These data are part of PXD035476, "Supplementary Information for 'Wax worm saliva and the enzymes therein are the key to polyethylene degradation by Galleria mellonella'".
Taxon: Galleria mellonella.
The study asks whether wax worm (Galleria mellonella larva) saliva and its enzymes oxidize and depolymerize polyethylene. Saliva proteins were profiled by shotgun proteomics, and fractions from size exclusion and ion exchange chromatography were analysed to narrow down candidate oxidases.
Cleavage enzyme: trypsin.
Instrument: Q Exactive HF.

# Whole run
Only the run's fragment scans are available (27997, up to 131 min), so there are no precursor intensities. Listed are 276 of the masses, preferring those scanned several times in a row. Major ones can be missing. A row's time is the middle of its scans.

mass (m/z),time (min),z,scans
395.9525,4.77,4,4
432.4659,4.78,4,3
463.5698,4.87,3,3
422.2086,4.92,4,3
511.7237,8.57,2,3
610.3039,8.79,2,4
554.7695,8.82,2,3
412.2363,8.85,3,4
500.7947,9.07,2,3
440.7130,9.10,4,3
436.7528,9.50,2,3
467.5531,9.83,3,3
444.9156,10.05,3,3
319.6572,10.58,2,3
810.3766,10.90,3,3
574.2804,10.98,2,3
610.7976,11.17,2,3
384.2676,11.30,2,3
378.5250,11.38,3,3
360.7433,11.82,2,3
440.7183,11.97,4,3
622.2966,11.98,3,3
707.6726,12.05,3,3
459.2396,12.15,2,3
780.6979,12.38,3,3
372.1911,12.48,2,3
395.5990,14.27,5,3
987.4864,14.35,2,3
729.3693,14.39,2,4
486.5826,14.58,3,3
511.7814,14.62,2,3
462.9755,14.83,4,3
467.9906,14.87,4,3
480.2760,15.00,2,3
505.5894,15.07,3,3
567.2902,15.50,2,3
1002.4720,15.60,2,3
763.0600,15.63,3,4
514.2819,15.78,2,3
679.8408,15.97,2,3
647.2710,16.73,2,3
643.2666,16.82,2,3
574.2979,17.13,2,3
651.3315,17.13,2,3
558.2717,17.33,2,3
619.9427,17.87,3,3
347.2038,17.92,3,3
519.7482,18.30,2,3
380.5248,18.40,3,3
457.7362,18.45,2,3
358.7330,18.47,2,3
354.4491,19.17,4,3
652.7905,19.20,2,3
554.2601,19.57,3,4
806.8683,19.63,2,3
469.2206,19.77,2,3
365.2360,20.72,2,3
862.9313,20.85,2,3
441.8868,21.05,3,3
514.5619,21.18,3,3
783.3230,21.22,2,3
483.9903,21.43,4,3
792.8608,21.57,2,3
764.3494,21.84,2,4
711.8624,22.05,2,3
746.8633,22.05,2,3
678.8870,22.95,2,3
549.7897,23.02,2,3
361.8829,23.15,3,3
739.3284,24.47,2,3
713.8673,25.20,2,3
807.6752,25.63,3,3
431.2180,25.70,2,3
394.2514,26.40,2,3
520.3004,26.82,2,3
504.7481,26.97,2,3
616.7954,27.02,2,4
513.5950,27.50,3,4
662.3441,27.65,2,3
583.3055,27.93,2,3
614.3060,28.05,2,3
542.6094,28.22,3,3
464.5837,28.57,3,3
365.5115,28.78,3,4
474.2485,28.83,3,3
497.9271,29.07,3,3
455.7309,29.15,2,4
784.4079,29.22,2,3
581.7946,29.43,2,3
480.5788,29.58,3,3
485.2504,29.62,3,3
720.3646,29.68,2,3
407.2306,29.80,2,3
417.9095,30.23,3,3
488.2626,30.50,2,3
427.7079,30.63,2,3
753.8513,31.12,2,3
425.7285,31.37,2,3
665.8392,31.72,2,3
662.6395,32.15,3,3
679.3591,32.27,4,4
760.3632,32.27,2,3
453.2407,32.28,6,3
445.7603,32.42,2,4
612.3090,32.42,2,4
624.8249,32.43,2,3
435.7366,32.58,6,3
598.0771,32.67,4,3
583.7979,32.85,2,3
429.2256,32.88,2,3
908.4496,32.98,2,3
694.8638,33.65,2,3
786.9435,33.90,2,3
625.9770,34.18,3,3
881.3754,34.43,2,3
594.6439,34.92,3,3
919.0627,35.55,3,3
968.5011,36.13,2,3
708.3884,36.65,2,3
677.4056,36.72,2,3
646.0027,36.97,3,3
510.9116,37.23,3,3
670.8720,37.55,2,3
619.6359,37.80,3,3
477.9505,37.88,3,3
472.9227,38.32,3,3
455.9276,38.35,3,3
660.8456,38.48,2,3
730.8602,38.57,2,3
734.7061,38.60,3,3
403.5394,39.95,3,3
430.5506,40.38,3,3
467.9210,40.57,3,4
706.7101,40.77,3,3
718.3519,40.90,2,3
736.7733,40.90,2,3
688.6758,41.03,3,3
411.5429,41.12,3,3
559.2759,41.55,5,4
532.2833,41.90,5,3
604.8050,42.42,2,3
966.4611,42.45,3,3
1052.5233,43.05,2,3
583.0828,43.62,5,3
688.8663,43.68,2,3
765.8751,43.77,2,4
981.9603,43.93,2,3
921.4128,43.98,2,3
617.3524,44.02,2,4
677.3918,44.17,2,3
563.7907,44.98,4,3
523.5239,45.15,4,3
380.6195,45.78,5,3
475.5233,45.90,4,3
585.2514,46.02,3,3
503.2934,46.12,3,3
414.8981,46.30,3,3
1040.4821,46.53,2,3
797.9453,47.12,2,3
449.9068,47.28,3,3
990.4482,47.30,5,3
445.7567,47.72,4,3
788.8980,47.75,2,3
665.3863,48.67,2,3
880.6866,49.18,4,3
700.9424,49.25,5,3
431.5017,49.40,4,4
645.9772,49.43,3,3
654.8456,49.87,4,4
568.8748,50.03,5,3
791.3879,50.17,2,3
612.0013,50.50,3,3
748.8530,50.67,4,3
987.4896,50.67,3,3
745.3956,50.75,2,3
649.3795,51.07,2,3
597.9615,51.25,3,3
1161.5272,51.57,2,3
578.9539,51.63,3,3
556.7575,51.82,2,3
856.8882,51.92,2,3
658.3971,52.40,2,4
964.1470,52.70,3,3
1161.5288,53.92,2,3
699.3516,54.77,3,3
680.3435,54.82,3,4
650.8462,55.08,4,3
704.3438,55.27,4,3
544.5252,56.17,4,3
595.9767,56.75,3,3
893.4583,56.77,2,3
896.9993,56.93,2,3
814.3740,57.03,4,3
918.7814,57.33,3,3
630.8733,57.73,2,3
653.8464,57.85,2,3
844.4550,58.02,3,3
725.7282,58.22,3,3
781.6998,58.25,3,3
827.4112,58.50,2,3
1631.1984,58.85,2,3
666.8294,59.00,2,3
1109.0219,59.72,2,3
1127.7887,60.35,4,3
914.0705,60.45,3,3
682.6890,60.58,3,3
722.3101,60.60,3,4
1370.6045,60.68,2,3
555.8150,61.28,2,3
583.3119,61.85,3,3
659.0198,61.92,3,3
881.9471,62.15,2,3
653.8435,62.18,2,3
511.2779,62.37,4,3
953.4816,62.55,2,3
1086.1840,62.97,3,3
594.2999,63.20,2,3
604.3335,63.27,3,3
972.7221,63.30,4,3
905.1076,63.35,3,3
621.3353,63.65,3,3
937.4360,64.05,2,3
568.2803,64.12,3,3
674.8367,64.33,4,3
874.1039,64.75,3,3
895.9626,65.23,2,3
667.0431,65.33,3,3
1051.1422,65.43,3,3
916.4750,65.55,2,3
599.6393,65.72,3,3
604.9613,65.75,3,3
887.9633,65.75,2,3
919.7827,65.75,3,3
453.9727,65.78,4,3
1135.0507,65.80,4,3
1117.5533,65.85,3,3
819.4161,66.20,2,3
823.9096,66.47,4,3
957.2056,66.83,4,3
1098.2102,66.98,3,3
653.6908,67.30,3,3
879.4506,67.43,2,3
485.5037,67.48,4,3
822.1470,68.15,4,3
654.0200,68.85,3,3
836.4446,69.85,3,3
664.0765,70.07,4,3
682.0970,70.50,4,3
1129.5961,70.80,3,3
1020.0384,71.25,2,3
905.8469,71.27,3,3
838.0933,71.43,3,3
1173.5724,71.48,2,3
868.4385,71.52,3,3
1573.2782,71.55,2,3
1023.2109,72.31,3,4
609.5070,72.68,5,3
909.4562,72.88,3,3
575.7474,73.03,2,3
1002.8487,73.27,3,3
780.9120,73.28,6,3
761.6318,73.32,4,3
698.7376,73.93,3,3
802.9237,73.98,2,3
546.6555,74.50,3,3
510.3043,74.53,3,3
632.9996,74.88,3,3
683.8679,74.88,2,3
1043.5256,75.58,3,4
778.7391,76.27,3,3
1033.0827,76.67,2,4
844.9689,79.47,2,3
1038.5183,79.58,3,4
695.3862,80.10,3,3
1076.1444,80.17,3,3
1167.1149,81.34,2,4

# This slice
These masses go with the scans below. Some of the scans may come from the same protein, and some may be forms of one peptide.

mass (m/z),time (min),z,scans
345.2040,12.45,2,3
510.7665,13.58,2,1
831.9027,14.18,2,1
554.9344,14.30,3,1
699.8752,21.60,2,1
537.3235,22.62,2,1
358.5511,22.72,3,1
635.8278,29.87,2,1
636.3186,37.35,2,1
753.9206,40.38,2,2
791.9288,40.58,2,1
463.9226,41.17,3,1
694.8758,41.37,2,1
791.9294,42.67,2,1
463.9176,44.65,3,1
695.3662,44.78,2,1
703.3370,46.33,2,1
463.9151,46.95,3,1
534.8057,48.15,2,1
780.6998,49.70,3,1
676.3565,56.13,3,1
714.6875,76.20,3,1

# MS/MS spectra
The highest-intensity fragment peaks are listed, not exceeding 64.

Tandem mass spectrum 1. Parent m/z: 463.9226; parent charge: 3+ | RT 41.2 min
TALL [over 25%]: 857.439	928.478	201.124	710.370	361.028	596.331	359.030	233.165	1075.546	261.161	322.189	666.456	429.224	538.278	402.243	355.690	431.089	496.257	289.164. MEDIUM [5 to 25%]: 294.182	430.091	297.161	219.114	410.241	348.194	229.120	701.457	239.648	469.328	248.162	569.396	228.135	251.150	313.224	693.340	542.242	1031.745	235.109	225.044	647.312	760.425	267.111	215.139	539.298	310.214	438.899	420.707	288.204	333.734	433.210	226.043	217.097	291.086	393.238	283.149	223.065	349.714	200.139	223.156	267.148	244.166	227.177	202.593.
Proposed sequence: ISLFAFNGHLNR isolated at M+1
Confidence: 0.99
Protein: Beta-1,3-glucan-binding protein-like (LOC113520075, A0ABM3N5X0)
Fragment assignments: internal LN-CO (200.14), b2 (201.12), internal FA (219.11), internal HL-CO (223.16), internal LN (228.14), internal LF-CO (233.17), internal HL (251.15), internal LF (261.16), y2 (289.16), internal SLF (348.19), y6²⁺ (355.69), y3 (402.24), y7-NH3²⁺ (420.71), y7²⁺ (429.22), y9²⁺ (538.28), y5 (596.33), y6-NH3 (693.34), y6 (710.37), y7 (857.44), y8 (928.48), y9 (1075.55)

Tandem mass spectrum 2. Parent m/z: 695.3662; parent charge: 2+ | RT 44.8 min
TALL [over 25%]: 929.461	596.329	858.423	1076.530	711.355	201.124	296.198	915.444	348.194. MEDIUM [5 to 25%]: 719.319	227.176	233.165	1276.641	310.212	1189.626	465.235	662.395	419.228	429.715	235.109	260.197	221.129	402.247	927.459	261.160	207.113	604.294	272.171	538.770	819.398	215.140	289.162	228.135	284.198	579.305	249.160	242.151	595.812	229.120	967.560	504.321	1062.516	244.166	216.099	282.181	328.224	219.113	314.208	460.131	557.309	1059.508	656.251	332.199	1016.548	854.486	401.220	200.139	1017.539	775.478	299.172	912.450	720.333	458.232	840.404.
Proposed sequence: ISLFAFN[Deamidated]GHLNR
Confidence: 0.99
Protein: Beta-1,3-glucan-binding protein-like (LOC113520075, A0ABM3N5X0)
Fragment assignments: internal LN-CO (200.14), b2 (201.12), internal FA (219.11), internal LN (228.14), internal LF-CO (233.17), internal LF (261.16), y2 (289.16), b3-H2O (296.20), b3 (314.21), internal LFA (332.20), internal SLF (348.19), y3 (402.25), internal SLFA (419.23), y7²⁺ (429.72), y8²⁺ (465.24), y9²⁺ (538.77), y5-NH3 (579.31), y5 (596.33), y6 (711.36), y7 (858.42), y8 (929.46), y9-NH3 (1059.51), y9 (1076.53), y11 (1276.64)

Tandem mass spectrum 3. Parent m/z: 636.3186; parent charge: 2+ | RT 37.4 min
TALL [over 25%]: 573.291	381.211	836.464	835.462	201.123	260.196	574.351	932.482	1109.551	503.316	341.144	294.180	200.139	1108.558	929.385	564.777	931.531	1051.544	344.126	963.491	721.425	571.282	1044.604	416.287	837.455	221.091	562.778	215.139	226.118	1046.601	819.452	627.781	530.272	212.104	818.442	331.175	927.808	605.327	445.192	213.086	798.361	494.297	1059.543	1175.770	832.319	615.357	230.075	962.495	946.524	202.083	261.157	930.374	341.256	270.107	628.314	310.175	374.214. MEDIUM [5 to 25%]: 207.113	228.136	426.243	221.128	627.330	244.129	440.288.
Proposed sequence: YGN[Deamidated]TNFASGVLK
Confidence: 0.90
Also possible: YGNTN[Deamidated]FASGVLK (confidence 0.05)
The peaks do not settle the modification site.
Protein: Beta-1,3-glucan-binding protein-like (LOC113520075, A0ABM3N5X0)
Fragment assignments (best match): b2 (221.09), y2 (260.20), y3-H2O (341.26), y4 (416.29), y5 (503.32), y6 (574.35), y7 (721.43), y8-NH3 (818.44), y8 (835.46), y10 (1051.54), y11 (1108.56)

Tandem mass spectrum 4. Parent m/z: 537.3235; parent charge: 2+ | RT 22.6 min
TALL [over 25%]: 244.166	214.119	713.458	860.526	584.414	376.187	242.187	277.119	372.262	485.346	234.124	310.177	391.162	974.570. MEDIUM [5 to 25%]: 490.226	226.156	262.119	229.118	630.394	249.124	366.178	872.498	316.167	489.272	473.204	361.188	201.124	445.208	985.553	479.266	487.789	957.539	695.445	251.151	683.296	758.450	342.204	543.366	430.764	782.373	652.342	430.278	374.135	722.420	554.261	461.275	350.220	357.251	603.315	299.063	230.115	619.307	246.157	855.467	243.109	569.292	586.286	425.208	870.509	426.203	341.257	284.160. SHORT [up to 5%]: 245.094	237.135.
Proposed sequence: VNFEVLKPK
Confidence: 0.99
Protein: Beta-1,3-glucan-binding protein-like (LOC113520075, A0ABM3N5X0)
Fragment assignments: b2 (214.12), y2-H2O (226.16), internal EV (229.12), internal NF-CO (234.12), internal LK (242.19), y2 (244.17), internal FE-CO (249.12), internal NF (262.12), internal FE (277.12), internal VLK (341.26), internal EVL (342.20), b3 (361.19), y3 (372.26), internal FEV (376.19), internal NFE (391.16), y7²⁺ (430.76), b4-NH3 (473.20), y4 (485.35), y8²⁺ (487.79), internal FEVL (489.27), b4 (490.23), y5 (584.41), y6-H2O (695.45), y6 (713.46), y7 (860.53), y8-NH3 (957.54), y8 (974.57)
Likely also present: SLNQSLAIAR, charge 2, m/z 536.81; its peaks: b2 (201.12), y2 (246.16), y4 (430.28), y5 (543.37), y6 (630.39), y7 (758.45), y8 (872.50)

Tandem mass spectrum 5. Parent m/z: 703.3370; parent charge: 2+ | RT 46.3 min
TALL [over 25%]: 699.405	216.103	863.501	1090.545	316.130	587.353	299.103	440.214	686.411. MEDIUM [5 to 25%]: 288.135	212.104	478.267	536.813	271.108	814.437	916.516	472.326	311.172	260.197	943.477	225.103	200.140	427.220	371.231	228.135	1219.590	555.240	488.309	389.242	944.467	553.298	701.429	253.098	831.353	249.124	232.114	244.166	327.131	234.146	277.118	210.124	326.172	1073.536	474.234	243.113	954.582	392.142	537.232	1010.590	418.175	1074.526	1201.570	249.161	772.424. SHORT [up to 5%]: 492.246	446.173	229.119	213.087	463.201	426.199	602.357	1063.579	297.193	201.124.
Proposed sequence: WEFEDPNVELK
Confidence: 0.99
Protein: Beta-1,3-glucan-binding protein-like (LOC113520075, A0ABM3N5X0)
Fragment assignments: y2 (260.20), a2 (288.14), internal PNV (311.17), b2 (316.13), internal DPN (327.13), y3-H2O (371.23), y3 (389.24), internal DPNV (426.20), internal PNVE (440.21), b3 (463.20), y4 (488.31), internal PNVEL (553.30), y5 (602.36), y6 (699.41), y7 (814.44), y8 (943.48), y9 (1090.55), y10-H2O (1201.57), y10 (1219.59)

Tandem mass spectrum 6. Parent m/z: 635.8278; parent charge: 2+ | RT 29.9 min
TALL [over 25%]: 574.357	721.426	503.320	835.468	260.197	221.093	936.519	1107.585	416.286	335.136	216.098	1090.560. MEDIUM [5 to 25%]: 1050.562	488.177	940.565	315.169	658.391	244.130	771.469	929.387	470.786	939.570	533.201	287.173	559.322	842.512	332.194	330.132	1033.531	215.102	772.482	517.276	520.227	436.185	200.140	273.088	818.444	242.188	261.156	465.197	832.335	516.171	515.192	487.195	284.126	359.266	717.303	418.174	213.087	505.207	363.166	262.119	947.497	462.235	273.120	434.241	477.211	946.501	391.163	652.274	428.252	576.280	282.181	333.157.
Relative to scan 3, this peptide measures about 0.98 Da lighter. Recurring here: that scan's b2, y2, y4, y5, y6, y7 and y8. Shifted by that mass: that scan's y10 to 1050.56, y11 to 1107.59.
Proposed sequence: YGNTNFASGVLK
Confidence: 0.99
Protein: Beta-1,3-glucan-binding protein-like (LOC113520075, A0ABM3N5X0)
Fragment assignments: internal NT (216.10), b2 (221.09), y2-H2O (242.19), internal SGV (244.13), y2 (260.20), internal NF (262.12), internal GNT (273.12), internal ASGV (315.17), internal NFA (333.16), b3 (335.14), y3 (359.27), internal TNF (363.17), y4 (416.29), b4-H2O (418.17), b4 (436.19), internal NTNF (477.21), y5 (503.32), y10-NH3²⁺ (517.28), b5-NH3 (533.20), y6 (574.36), y7 (721.43), y8-NH3 (818.44), y8 (835.47), y9 (936.52), y10-NH3 (1033.53), y10 (1050.56), y11-NH3 (1090.56), y11 (1107.59)
Likely also present: VDDPALVNIANK, charge 2, m/z 634.85; its peaks: b2 (215.10), y2 (261.16), b3 (330.13), y3 (332.19), y5 (559.32), y6 (658.39), y7 (771.47), y8 (842.51), y9 (939.57)

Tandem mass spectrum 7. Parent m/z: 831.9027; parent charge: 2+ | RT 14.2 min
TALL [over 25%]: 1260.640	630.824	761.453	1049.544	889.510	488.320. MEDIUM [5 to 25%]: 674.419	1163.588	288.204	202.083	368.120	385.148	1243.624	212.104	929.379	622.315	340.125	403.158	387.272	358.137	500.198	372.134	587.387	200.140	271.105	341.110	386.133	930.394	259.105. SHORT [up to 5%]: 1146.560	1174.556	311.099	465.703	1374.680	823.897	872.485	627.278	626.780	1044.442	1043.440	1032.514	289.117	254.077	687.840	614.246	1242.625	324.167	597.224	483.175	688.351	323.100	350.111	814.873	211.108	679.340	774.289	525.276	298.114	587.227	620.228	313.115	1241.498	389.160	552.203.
Proposed sequence: SGGSNPNC[Carbamidomethyl]QSSVTVIR
Confidence: 0.99
Protein: Beta-1,3-glucan-binding protein-like (LOC113520075, A0ABM3N5X0)
Fragment assignments: b3 (202.08), internal NP (212.10), internal GSN (259.11), b4-H2O (271.11), y2 (288.20), b4 (289.12), internal PNC[Carbamidomethyl] (372.13), b5-H2O (385.15), b5-NH3 (386.13), y3 (387.27), b5 (403.16), y4 (488.32), y9²⁺ (525.28), internal PNC[Carbamidomethyl]QS (587.23), y5 (587.39), b7-NH3 (597.22), y11-NH3²⁺ (622.32), y11²⁺ (630.82), y6 (674.42), y12-NH3²⁺ (679.34), y12²⁺ (687.84), y7 (761.45), b8 (774.29), y8-NH3 (872.49), y8 (889.51), y9-NH3 (1032.51), y9 (1049.54), y10-NH3 (1146.56), y10 (1163.59), y11-H2O (1242.63), y11-NH3 (1243.62), y11 (1260.64), y12 (1374.68)

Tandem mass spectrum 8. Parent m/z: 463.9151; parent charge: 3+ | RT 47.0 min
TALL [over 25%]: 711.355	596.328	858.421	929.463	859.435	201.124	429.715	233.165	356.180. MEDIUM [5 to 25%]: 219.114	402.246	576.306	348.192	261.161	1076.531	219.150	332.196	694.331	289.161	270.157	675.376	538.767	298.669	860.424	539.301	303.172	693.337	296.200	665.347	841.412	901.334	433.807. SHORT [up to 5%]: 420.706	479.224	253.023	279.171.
The same neutral mass as scan 2, at another charge, but 2 min later. The peaks in common include that scan's y3, y5, y6, y7, y7²⁺, y8, y9 and y9²⁺.
Proposed sequence: ISLFAFN[Deamidated]GHLNR
Confidence: 0.99
Protein: Beta-1,3-glucan-binding protein-like (LOC113520075, A0ABM3N5X0)
Fragment assignments: b2 (201.12), internal FA (219.11), internal LF-CO (233.17), internal LF (261.16), y4²⁺ (270.16), y2 (289.16), b3-H2O (296.20), y5²⁺ (298.67), internal LFA (332.20), internal SLF (348.19), y6²⁺ (356.18), y3 (402.25), y7²⁺ (429.72), y9²⁺ (538.77), y4 (539.30), y5 (596.33), y6-NH3 (694.33), y6 (711.36), y7 (858.42), y8 (929.46), y9 (1076.53)

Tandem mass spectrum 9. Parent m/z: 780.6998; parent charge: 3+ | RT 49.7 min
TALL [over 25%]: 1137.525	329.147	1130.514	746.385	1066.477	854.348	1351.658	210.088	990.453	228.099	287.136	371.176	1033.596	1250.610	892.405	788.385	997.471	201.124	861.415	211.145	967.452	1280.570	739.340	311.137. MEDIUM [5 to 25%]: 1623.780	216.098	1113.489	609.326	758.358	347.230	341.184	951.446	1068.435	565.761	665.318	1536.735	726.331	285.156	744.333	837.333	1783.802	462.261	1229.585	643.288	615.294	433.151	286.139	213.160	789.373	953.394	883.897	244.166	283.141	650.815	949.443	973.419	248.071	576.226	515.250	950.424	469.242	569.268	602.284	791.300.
Proposed sequence: GSTTPIC[Carbamidomethyl]SGQTIFEDHFDSLK
Confidence: 0.99
Protein: Beta-1,3-glucan-binding protein-like (LOC113520075, A0ABM3N5X0)
Fragment assignments: b3-H2O (228.10), internal GQT (287.14), b4-H2O (329.15), y3 (347.23), internal PIC[Carbamidomethyl] (371.18), internal C[Carbamidomethyl]SGQ (433.15), y4 (462.26), y9²⁺ (569.27), y5 (609.33), internal PIC[Carbamidomethyl]SGQ (643.29), y6 (746.39), y7 (861.42), y15-NH3²⁺ (883.90), y15²⁺ (892.41), y8 (990.45), y17²⁺ (997.47), y9 (1137.53), y10 (1250.61), y11 (1351.66), y13 (1536.74), y14 (1623.78), y15 (1783.80)

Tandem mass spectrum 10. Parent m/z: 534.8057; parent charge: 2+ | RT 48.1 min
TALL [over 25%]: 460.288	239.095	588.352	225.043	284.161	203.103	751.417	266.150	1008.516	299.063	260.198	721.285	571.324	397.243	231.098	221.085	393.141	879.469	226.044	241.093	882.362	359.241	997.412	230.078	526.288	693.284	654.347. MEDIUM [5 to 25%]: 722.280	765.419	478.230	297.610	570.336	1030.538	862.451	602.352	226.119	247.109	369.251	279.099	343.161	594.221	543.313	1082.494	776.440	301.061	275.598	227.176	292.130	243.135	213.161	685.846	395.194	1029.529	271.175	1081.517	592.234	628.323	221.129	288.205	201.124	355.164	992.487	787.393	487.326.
Proposed sequence: unknown

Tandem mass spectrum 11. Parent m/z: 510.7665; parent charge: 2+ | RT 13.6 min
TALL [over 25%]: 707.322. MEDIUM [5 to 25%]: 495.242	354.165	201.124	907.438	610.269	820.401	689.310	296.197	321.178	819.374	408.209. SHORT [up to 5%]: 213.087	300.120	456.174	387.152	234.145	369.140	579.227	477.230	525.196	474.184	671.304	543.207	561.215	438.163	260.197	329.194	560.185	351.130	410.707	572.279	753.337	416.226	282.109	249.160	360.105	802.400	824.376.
Proposed sequence: ISIPDSSSSK
Confidence: 0.99
Protein: Beta-1,3-glucan-binding protein-like (LOC113520075, A0ABM3N5X0)
Fragment assignments: b2 (201.12), internal PD (213.09), y2 (234.15), internal PDS-H2O (282.11), b3-H2O (296.20), internal PDS (300.12), y3 (321.18), y7²⁺ (354.17), internal PDSS (387.15), y4 (408.21), y8²⁺ (410.71), internal PDSSS (474.18), y5-H2O (477.23), y5 (495.24), internal PDSSSS (561.22), y6 (610.27), y7-H2O (689.31), y7 (707.32), y8-H2O (802.40), y8 (820.40), y9 (907.44)

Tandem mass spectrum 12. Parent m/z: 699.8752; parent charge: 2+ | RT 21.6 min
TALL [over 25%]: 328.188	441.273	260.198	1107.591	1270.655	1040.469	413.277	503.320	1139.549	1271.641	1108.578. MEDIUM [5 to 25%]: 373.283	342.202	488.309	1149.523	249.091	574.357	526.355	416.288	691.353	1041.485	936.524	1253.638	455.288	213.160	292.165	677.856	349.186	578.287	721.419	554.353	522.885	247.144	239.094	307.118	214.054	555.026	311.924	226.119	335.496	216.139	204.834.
Compared with scan 6, the neutral mass is about 128.09 Da heavier. Shared peaks include that scan's y2, y4, y5, y6, y7, y9 and y11. Shifted by that mass: scan 6's b2 to 349.19 (b3 here).
Proposed sequence: KYGNTNFASGVLK
Confidence: 0.99
Protein: Beta-1,3-glucan-binding protein-like (LOC113520075, A0ABM3N5X0)
Fragment assignments: y2 (260.20), b2 (292.17), b3 (349.19), y4 (416.29), y5 (503.32), y6 (574.36), precursor-NH3²⁺ (691.35), y7 (721.42), y9 (936.52), b10 (1040.47), y11 (1107.59), b11 (1139.55), y12-NH3 (1253.64), y12 (1270.66)

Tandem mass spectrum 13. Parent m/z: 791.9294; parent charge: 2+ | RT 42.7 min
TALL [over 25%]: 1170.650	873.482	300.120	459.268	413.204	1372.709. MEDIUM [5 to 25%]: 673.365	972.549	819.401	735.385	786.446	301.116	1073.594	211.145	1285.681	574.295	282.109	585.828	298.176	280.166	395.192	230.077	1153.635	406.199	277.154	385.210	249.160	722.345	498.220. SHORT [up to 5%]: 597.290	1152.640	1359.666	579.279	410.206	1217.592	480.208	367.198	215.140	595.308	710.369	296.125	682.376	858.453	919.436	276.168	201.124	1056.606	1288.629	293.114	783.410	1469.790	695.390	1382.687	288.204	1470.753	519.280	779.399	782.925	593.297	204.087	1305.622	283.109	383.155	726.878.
Proposed sequence: LPSDPTVSIVDGNLR
Confidence: 0.99
Protein: Beta-1,3-glucan-binding protein-like (LOC113520075, A0ABM3N5X0)
Fragment assignments: internal TV (201.12), b2 (211.15), b3-H2O (280.17), internal PSD-H2O (282.11), y2 (288.20), b3 (298.18), internal PSD (300.12), a4 (385.21), b4-H2O (395.19), b4 (413.20), y4 (459.27), internal PSDPT (498.22), y5 (574.30), y11²⁺ (585.83), b6-H2O (593.30), internal PSDPTV (597.29), y6 (673.37), a7 (682.38), b7 (710.37), y14-NH3²⁺ (726.88), y14²⁺ (735.39), b8-H2O (779.40), precursor-H2O²⁺ (782.93), precursor-NH3²⁺ (783.41), y7 (786.45), y8 (873.48), y9 (972.55), y10 (1073.59), y11-H2O (1152.64), y11 (1170.65), y12 (1285.68), y13 (1372.71)

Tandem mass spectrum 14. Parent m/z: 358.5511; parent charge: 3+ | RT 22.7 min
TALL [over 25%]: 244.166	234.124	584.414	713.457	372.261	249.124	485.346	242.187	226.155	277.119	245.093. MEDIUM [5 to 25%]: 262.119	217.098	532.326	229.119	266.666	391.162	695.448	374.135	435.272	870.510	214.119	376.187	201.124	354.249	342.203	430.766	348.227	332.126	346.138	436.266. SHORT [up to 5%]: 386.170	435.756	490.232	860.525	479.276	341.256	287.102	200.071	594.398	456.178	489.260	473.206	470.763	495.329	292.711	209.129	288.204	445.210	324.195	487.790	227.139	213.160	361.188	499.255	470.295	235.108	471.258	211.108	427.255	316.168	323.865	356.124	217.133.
The same neutral mass as scan 4, at another charge and at about the same time. The peaks in common include that scan's y2, y3, y4, y5, y6, y7, y7²⁺ and y8²⁺.
Proposed sequence: VNFEVLKPK
Confidence: 0.99
Protein: Beta-1,3-glucan-binding protein-like (LOC113520075, A0ABM3N5X0)
Fragment assignments: internal EV-CO (201.12), internal EV-H2O (211.11), internal VL (213.16), b2 (214.12), y2-H2O (226.16), y2-NH3 (227.14), internal EV (229.12), internal NF-CO (234.12), internal LK (242.19), y2 (244.17), internal FE-CO (249.12), internal NF (262.12), internal FE (277.12), y5²⁺ (292.71), internal EVL-H2O (324.20), internal VLK (341.26), internal EVL (342.20), y6-H2O²⁺ (348.23), y3-H2O (354.25), b3 (361.19), y3 (372.26), internal FEV (376.19), internal NFE (391.16), y7²⁺ (430.77), internal EVLK (470.30), b4-NH3 (473.21), y8-NH3²⁺ (479.28), y4 (485.35), y8²⁺ (487.79), b4 (490.23), y5 (584.41), y6-H2O (695.45), y6 (713.46), y7 (860.53)

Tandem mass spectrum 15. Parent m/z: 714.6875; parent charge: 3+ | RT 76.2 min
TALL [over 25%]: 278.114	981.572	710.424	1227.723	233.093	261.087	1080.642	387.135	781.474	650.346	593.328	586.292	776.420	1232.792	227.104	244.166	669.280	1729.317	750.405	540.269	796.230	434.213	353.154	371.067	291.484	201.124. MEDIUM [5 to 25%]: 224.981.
Proposed sequence: YNSPEC[Carbamidomethyl]YFVSLAHELLAK isolated at M+1
Confidence: 0.90
Protein: kynurenine--oxoglutarate transaminase (LOC113522496, A0A6J1X8L8)
Fragment assignments: y2-NH3 (201.12), b2-NH3 (261.09), b2 (278.11), internal PEC[Carbamidomethyl] (387.14), y6 (710.42), y9 (981.57), y10 (1080.64), y11 (1227.72)

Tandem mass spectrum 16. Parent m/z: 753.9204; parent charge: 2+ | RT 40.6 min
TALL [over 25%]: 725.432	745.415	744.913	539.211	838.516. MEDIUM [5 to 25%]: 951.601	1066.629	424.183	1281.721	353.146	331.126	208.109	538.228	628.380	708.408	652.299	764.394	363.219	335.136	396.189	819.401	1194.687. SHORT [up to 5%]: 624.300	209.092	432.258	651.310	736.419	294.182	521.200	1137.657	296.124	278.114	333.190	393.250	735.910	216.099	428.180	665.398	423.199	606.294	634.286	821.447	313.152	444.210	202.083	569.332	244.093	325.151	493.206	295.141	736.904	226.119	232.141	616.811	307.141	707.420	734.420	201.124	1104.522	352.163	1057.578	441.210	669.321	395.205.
Proposed sequence: QPSGADILPPVVTGR
Confidence: 0.95
Protein: Beta-1,3-glucan-binding protein-like (LOC113520075, A0ABM3N5X0)
Fragment assignments: internal VT (201.12), b2-H2O (208.11), b2-NH3 (209.09), internal SGA (216.10), b2 (226.12), y2 (232.14), internal GAD (244.09), internal PPV (294.18), b3-H2O (295.14), b3-NH3 (296.12), b3 (313.15), internal SGAD (331.13), y3 (333.19), b4-H2O (352.16), b4-NH3 (353.15), y7²⁺ (363.22), internal PPVV (393.25), b5-H2O (423.20), b5-NH3 (424.18), internal PSGAD (428.18), y4 (432.26), b5 (441.21), b6-H2O (538.23), b6-NH3 (539.21), y11²⁺ (569.33), y6 (628.38), b7-H2O (651.31), b7-NH3 (652.30), b7 (669.32), y7-H2O (707.42), y7-NH3 (708.41), y7 (725.43), precursor-H2O²⁺ (744.91), precursor-H2O²⁺ 13C (745.42), b8-H2O (764.39), y8 (838.52), y9 (951.60), b11-H2O (1057.58), y10 (1066.63), y11 (1137.66), y12 (1194.69), y13 (1281.72)

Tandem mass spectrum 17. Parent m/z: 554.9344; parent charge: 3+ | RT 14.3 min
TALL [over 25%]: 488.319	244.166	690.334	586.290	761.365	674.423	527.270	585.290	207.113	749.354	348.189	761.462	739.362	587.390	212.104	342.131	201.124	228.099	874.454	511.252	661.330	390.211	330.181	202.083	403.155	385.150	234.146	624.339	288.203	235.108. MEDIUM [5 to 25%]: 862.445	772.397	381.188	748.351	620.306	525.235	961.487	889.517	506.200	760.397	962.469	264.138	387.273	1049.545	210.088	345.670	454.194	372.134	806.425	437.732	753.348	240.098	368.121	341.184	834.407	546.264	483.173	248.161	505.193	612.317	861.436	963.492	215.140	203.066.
Same neutral mass as scan 7, in a different charge state and at about the same time. The peaks in common include scan 7's y2, y3, y4, y5, y6, y7, y8 and y9.
Proposed sequence: SGGSNPNC[Carbamidomethyl]QSSVTVIR
Confidence: 0.99
Protein: Beta-1,3-glucan-binding protein-like (LOC113520075, A0ABM3N5X0)
Fragment assignments: b3 (202.08), y2 (288.20), internal PNC[Carbamidomethyl] (372.13), b5-H2O (385.15), y3 (387.27), b5 (403.16), y4 (488.32), y5 (587.39), y6 (674.42), y7 (761.46), y8 (889.52), y9 (1049.55)

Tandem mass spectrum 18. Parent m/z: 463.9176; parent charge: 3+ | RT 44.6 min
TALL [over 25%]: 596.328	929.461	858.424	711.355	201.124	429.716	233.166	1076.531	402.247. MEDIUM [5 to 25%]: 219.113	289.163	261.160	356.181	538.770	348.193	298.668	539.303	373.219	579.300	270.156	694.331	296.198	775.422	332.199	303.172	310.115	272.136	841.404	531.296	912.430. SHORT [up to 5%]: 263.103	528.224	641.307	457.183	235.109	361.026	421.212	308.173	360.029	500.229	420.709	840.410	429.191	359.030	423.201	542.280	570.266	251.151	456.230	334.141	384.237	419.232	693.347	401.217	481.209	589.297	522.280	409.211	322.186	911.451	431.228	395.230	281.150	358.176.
The same precursor as scan 8, but 2 min earlier. Shared peaks include scan 8's y5²⁺, y6, y6²⁺, y7, y7²⁺, y8, y9 and y9²⁺.
Proposed sequence: ISLFAFN[Deamidated]GHLNR
Confidence: 0.99
Protein: Beta-1,3-glucan-binding protein-like (LOC113520075, A0ABM3N5X0)
Fragment assignments: b2 (201.12), internal FA (219.11), internal LF-CO (233.17), internal FN[Deamidated]-CO (235.11), internal HL (251.15), internal LF (261.16), internal FN[Deamidated] (263.10), y4²⁺ (270.16), y2-NH3 (272.14), y2 (289.16), b3-H2O (296.20), y5²⁺ (298.67), internal GHL (308.17), internal N[Deamidated]GH (310.12), internal LFA (332.20), internal AFN[Deamidated] (334.14), internal SLF (348.19), y6²⁺ (356.18), y3-H2O (384.24), y3 (402.25), internal SLFA (419.23), internal N[Deamidated]GHL (423.20), y7²⁺ (429.72), internal FN[Deamidated]GH (457.18), internal FAFN[Deamidated] (481.21), y4-NH3 (522.28), y9²⁺ (538.77), y4 (539.30), y5-NH3 (579.30), y5 (596.33), y6-NH3 (694.33), y6 (711.36), y7-NH3 (841.40), y7 (858.42), y8-NH3 (912.43), y8 (929.46), y9 (1076.53)

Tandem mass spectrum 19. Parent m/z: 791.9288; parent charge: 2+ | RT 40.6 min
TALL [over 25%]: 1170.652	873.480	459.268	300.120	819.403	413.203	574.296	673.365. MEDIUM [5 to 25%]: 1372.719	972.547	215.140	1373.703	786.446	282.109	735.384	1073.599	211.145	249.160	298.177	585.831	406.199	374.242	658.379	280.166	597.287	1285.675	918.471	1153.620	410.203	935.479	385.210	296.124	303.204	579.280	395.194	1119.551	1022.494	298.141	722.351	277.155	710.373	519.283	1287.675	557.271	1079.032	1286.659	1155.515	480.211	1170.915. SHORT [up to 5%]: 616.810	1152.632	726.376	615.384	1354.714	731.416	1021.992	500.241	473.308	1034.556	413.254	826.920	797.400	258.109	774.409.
The same precursor as scan 13, but 2 min earlier. Shared peaks include that scan's y8, y9, y10, y11, y11²⁺, y12, y13 and y14²⁺.
Proposed sequence: LPSDPTVSIVDGNLR
Confidence: 0.99
Protein: Beta-1,3-glucan-binding protein-like (LOC113520075, A0ABM3N5X0)
Fragment assignments: b2 (211.15), b3-H2O (280.17), internal PSD-H2O (282.11), b3 (298.18), internal PSD (300.12), y7-NH3²⁺ (385.21), b4-H2O (395.19), b4 (413.20), y4 (459.27), y5-NH3 (557.27), y5 (574.30), y11²⁺ (585.83), internal PSDPTV (597.29), y6 (673.37), b7 (710.37), y14-H2O²⁺ (726.38), y14²⁺ (735.38), y7 (786.45), b8 (797.40), y8 (873.48), y9 (972.55), y10 (1073.60), y11-H2O (1152.63), y11-NH3 (1153.62), y11 (1170.65), y12 (1285.68), y13 (1372.72)

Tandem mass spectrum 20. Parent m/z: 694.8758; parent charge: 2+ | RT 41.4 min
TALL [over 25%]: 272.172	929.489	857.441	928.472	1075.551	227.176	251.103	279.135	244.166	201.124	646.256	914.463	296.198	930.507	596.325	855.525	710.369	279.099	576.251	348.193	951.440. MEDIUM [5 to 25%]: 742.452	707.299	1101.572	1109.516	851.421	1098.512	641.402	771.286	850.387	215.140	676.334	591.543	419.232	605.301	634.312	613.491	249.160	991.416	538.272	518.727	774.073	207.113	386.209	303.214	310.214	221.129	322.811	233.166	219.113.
Against scan 2, the neutral mass is about 0.98 Da lighter. The peaks in common include that scan's b2 and y5. Moved by the same mass, divided by the ion's charge: scan 2's y6 to 710.37, y7 to 857.44, y8 to 928.47, y9 to 1075.55, y9²⁺ to 538.27.
Proposed sequence: ISLFAFNGHLNR
Confidence: 0.95
Protein: Beta-1,3-glucan-binding protein-like (LOC113520075, A0ABM3N5X0)
Fragment assignments: b2 (201.12), b3-H2O (296.20), internal SLF (348.19), internal SLFA (419.23), y9²⁺ (538.27), y5 (596.33), y6 (710.37), y7 (857.44), y8 (928.47), y9 (1075.55)

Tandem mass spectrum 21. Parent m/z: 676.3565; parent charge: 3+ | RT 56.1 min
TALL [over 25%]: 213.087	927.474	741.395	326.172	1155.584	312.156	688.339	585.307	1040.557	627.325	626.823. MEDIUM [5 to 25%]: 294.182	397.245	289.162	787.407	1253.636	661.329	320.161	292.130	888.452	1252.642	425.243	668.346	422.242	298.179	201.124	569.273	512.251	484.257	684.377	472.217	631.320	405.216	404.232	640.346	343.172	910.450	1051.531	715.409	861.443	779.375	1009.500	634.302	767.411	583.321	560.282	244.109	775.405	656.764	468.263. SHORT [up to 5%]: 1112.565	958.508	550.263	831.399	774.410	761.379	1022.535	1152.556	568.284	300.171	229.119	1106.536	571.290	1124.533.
Proposed sequence: VGYVIDNLTYTVGNLDNR isolated at M+1
Confidence: 0.90
Protein: Beta-1,3-glucan-binding protein-like (LOC113520075, A0ABM3N5X0)
Fragment assignments: y2 (289.16), b3 (320.16), y5 (631.32), y6 (688.34), b7 (761.38), y7 (787.41), y8 (888.45), y9 (1051.53), y10 (1152.56)

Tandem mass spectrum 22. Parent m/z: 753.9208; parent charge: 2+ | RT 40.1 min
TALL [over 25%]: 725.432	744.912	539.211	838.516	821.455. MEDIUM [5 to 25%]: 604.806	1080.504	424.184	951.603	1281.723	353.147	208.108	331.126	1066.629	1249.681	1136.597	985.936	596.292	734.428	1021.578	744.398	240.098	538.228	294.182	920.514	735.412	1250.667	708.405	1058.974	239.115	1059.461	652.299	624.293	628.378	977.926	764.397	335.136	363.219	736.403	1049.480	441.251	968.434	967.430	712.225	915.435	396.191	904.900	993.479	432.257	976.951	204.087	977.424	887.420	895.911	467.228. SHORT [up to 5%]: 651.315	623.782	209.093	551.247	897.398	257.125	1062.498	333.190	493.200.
Same precursor as scan 16. Shared peaks include scan 16's y4, y6, y7, y7²⁺, y8, y9, y10 and y13.
Proposed sequence: QPSGADILPPVVTGR
Confidence: 0.95
Protein: Beta-1,3-glucan-binding protein-like (LOC113520075, A0ABM3N5X0)
Fragment assignments: b2-H2O (208.11), b2-NH3 (209.09), internal PPV (294.18), internal SGAD (331.13), y3 (333.19), b4-NH3 (353.15), y7²⁺ (363.22), b5-NH3 (424.18), y4 (432.26), b6-H2O (538.23), b6-NH3 (539.21), y6 (628.38), b7-H2O (651.32), b7-NH3 (652.30), y7-NH3 (708.41), y7 (725.43), precursor-H2O²⁺ (744.91), b8-H2O (764.40), y8 (838.52), y9 (951.60), y10 (1066.63), y13 (1281.72)

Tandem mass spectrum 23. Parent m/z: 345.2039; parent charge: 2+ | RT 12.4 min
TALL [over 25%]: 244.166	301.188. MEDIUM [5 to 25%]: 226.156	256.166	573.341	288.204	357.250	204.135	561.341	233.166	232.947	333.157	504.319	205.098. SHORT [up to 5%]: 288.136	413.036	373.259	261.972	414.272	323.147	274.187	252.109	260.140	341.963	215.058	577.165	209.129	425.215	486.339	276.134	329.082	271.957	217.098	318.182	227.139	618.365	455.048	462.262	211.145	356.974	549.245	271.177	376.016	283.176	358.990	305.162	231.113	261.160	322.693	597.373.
Proposed sequence: FAGGIPK
Confidence: 0.75
Also possible: other (confidence 0.25)
Protein: kynurenine--oxoglutarate transaminase (LOC113522496, A0A6J1X8L8), if the peptide is right
Fragment assignments: y2-H2O (226.16), y2-NH3 (227.14), y2 (244.17), b3 (276.13), a4 (305.16), b4 (333.16), y3 (357.25), y4 (414.27)

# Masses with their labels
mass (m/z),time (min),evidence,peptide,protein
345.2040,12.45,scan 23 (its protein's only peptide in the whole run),FAGGIPK (uncertain),"kynurenine--oxoglutarate transaminase (A0A6J1X8L8), if the peptide is right (rests on one peptide)"
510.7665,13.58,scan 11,ISIPDSSSSK,"Beta-1,3-glucan-binding protein-like (A0ABM3N5X0)"
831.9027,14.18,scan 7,SGGSNPNC[Carbamidomethyl]QSSVTVIR,"Beta-1,3-glucan-binding protein-like (A0ABM3N5X0)"
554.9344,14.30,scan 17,SGGSNPNC[Carbamidomethyl]QSSVTVIR,"Beta-1,3-glucan-binding protein-like (A0ABM3N5X0)"
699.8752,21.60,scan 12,KYGNTNFASGVLK,"Beta-1,3-glucan-binding protein-like (A0ABM3N5X0)"
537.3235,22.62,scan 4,VNFEVLKPK,"Beta-1,3-glucan-binding protein-like (A0ABM3N5X0)"
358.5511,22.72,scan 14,VNFEVLKPK,"Beta-1,3-glucan-binding protein-like (A0ABM3N5X0)"
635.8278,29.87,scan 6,YGNTNFASGVLK,"Beta-1,3-glucan-binding protein-like (A0ABM3N5X0)"
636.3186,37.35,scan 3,YGN[Deamidated]TNFASGVLK (site uncertain),"Beta-1,3-glucan-binding protein-like (A0ABM3N5X0)"
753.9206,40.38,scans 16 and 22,QPSGADILPPVVTGR,"Beta-1,3-glucan-binding protein-like (A0ABM3N5X0)"
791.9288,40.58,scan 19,LPSDPTVSIVDGNLR,"Beta-1,3-glucan-binding protein-like (A0ABM3N5X0)"
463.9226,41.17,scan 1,ISLFAFNGHLNR isolated at M+1,"Beta-1,3-glucan-binding protein-like (A0ABM3N5X0)"
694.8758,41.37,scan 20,ISLFAFNGHLNR,"Beta-1,3-glucan-binding protein-like (A0ABM3N5X0)"
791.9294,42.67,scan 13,LPSDPTVSIVDGNLR,"Beta-1,3-glucan-binding protein-like (A0ABM3N5X0)"
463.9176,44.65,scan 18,ISLFAFN[Deamidated]GHLNR,"Beta-1,3-glucan-binding protein-like (A0ABM3N5X0)"
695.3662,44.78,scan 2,ISLFAFN[Deamidated]GHLNR,"Beta-1,3-glucan-binding protein-like (A0ABM3N5X0)"
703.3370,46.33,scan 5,WEFEDPNVELK,"Beta-1,3-glucan-binding protein-like (A0ABM3N5X0)"
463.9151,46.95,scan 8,ISLFAFN[Deamidated]GHLNR,"Beta-1,3-glucan-binding protein-like (A0ABM3N5X0)"
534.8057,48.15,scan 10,unlabelled,-
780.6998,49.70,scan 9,GSTTPIC[Carbamidomethyl]SGQTIFEDHFDSLK,"Beta-1,3-glucan-binding protein-like (A0ABM3N5X0)"
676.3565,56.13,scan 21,VGYVIDNLTYTVGNLDNR isolated at M+1,"Beta-1,3-glucan-binding protein-like (A0ABM3N5X0)"
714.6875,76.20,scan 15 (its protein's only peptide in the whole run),YNSPEC[Carbamidomethyl]YFVSLAHELLAK isolated at M+1,kynurenine--oxoglutarate transaminase (A0A6J1X8L8) (rests on one peptide)

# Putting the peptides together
- Scans 1, 2, 3, 4, 5, 6, 7, 8, 9, 11, 12, 13, 14, 16, 17, 18, 19, 20, 21 and 22: 11 peptides of Beta-1,3-glucan-binding protein-like (LOC113520075, A0ABM3N5X0). These scans cover residues 32-40, 44-65, 87-97, 113-167, 192-206, 242-256 and 294-306 of its 483 residues.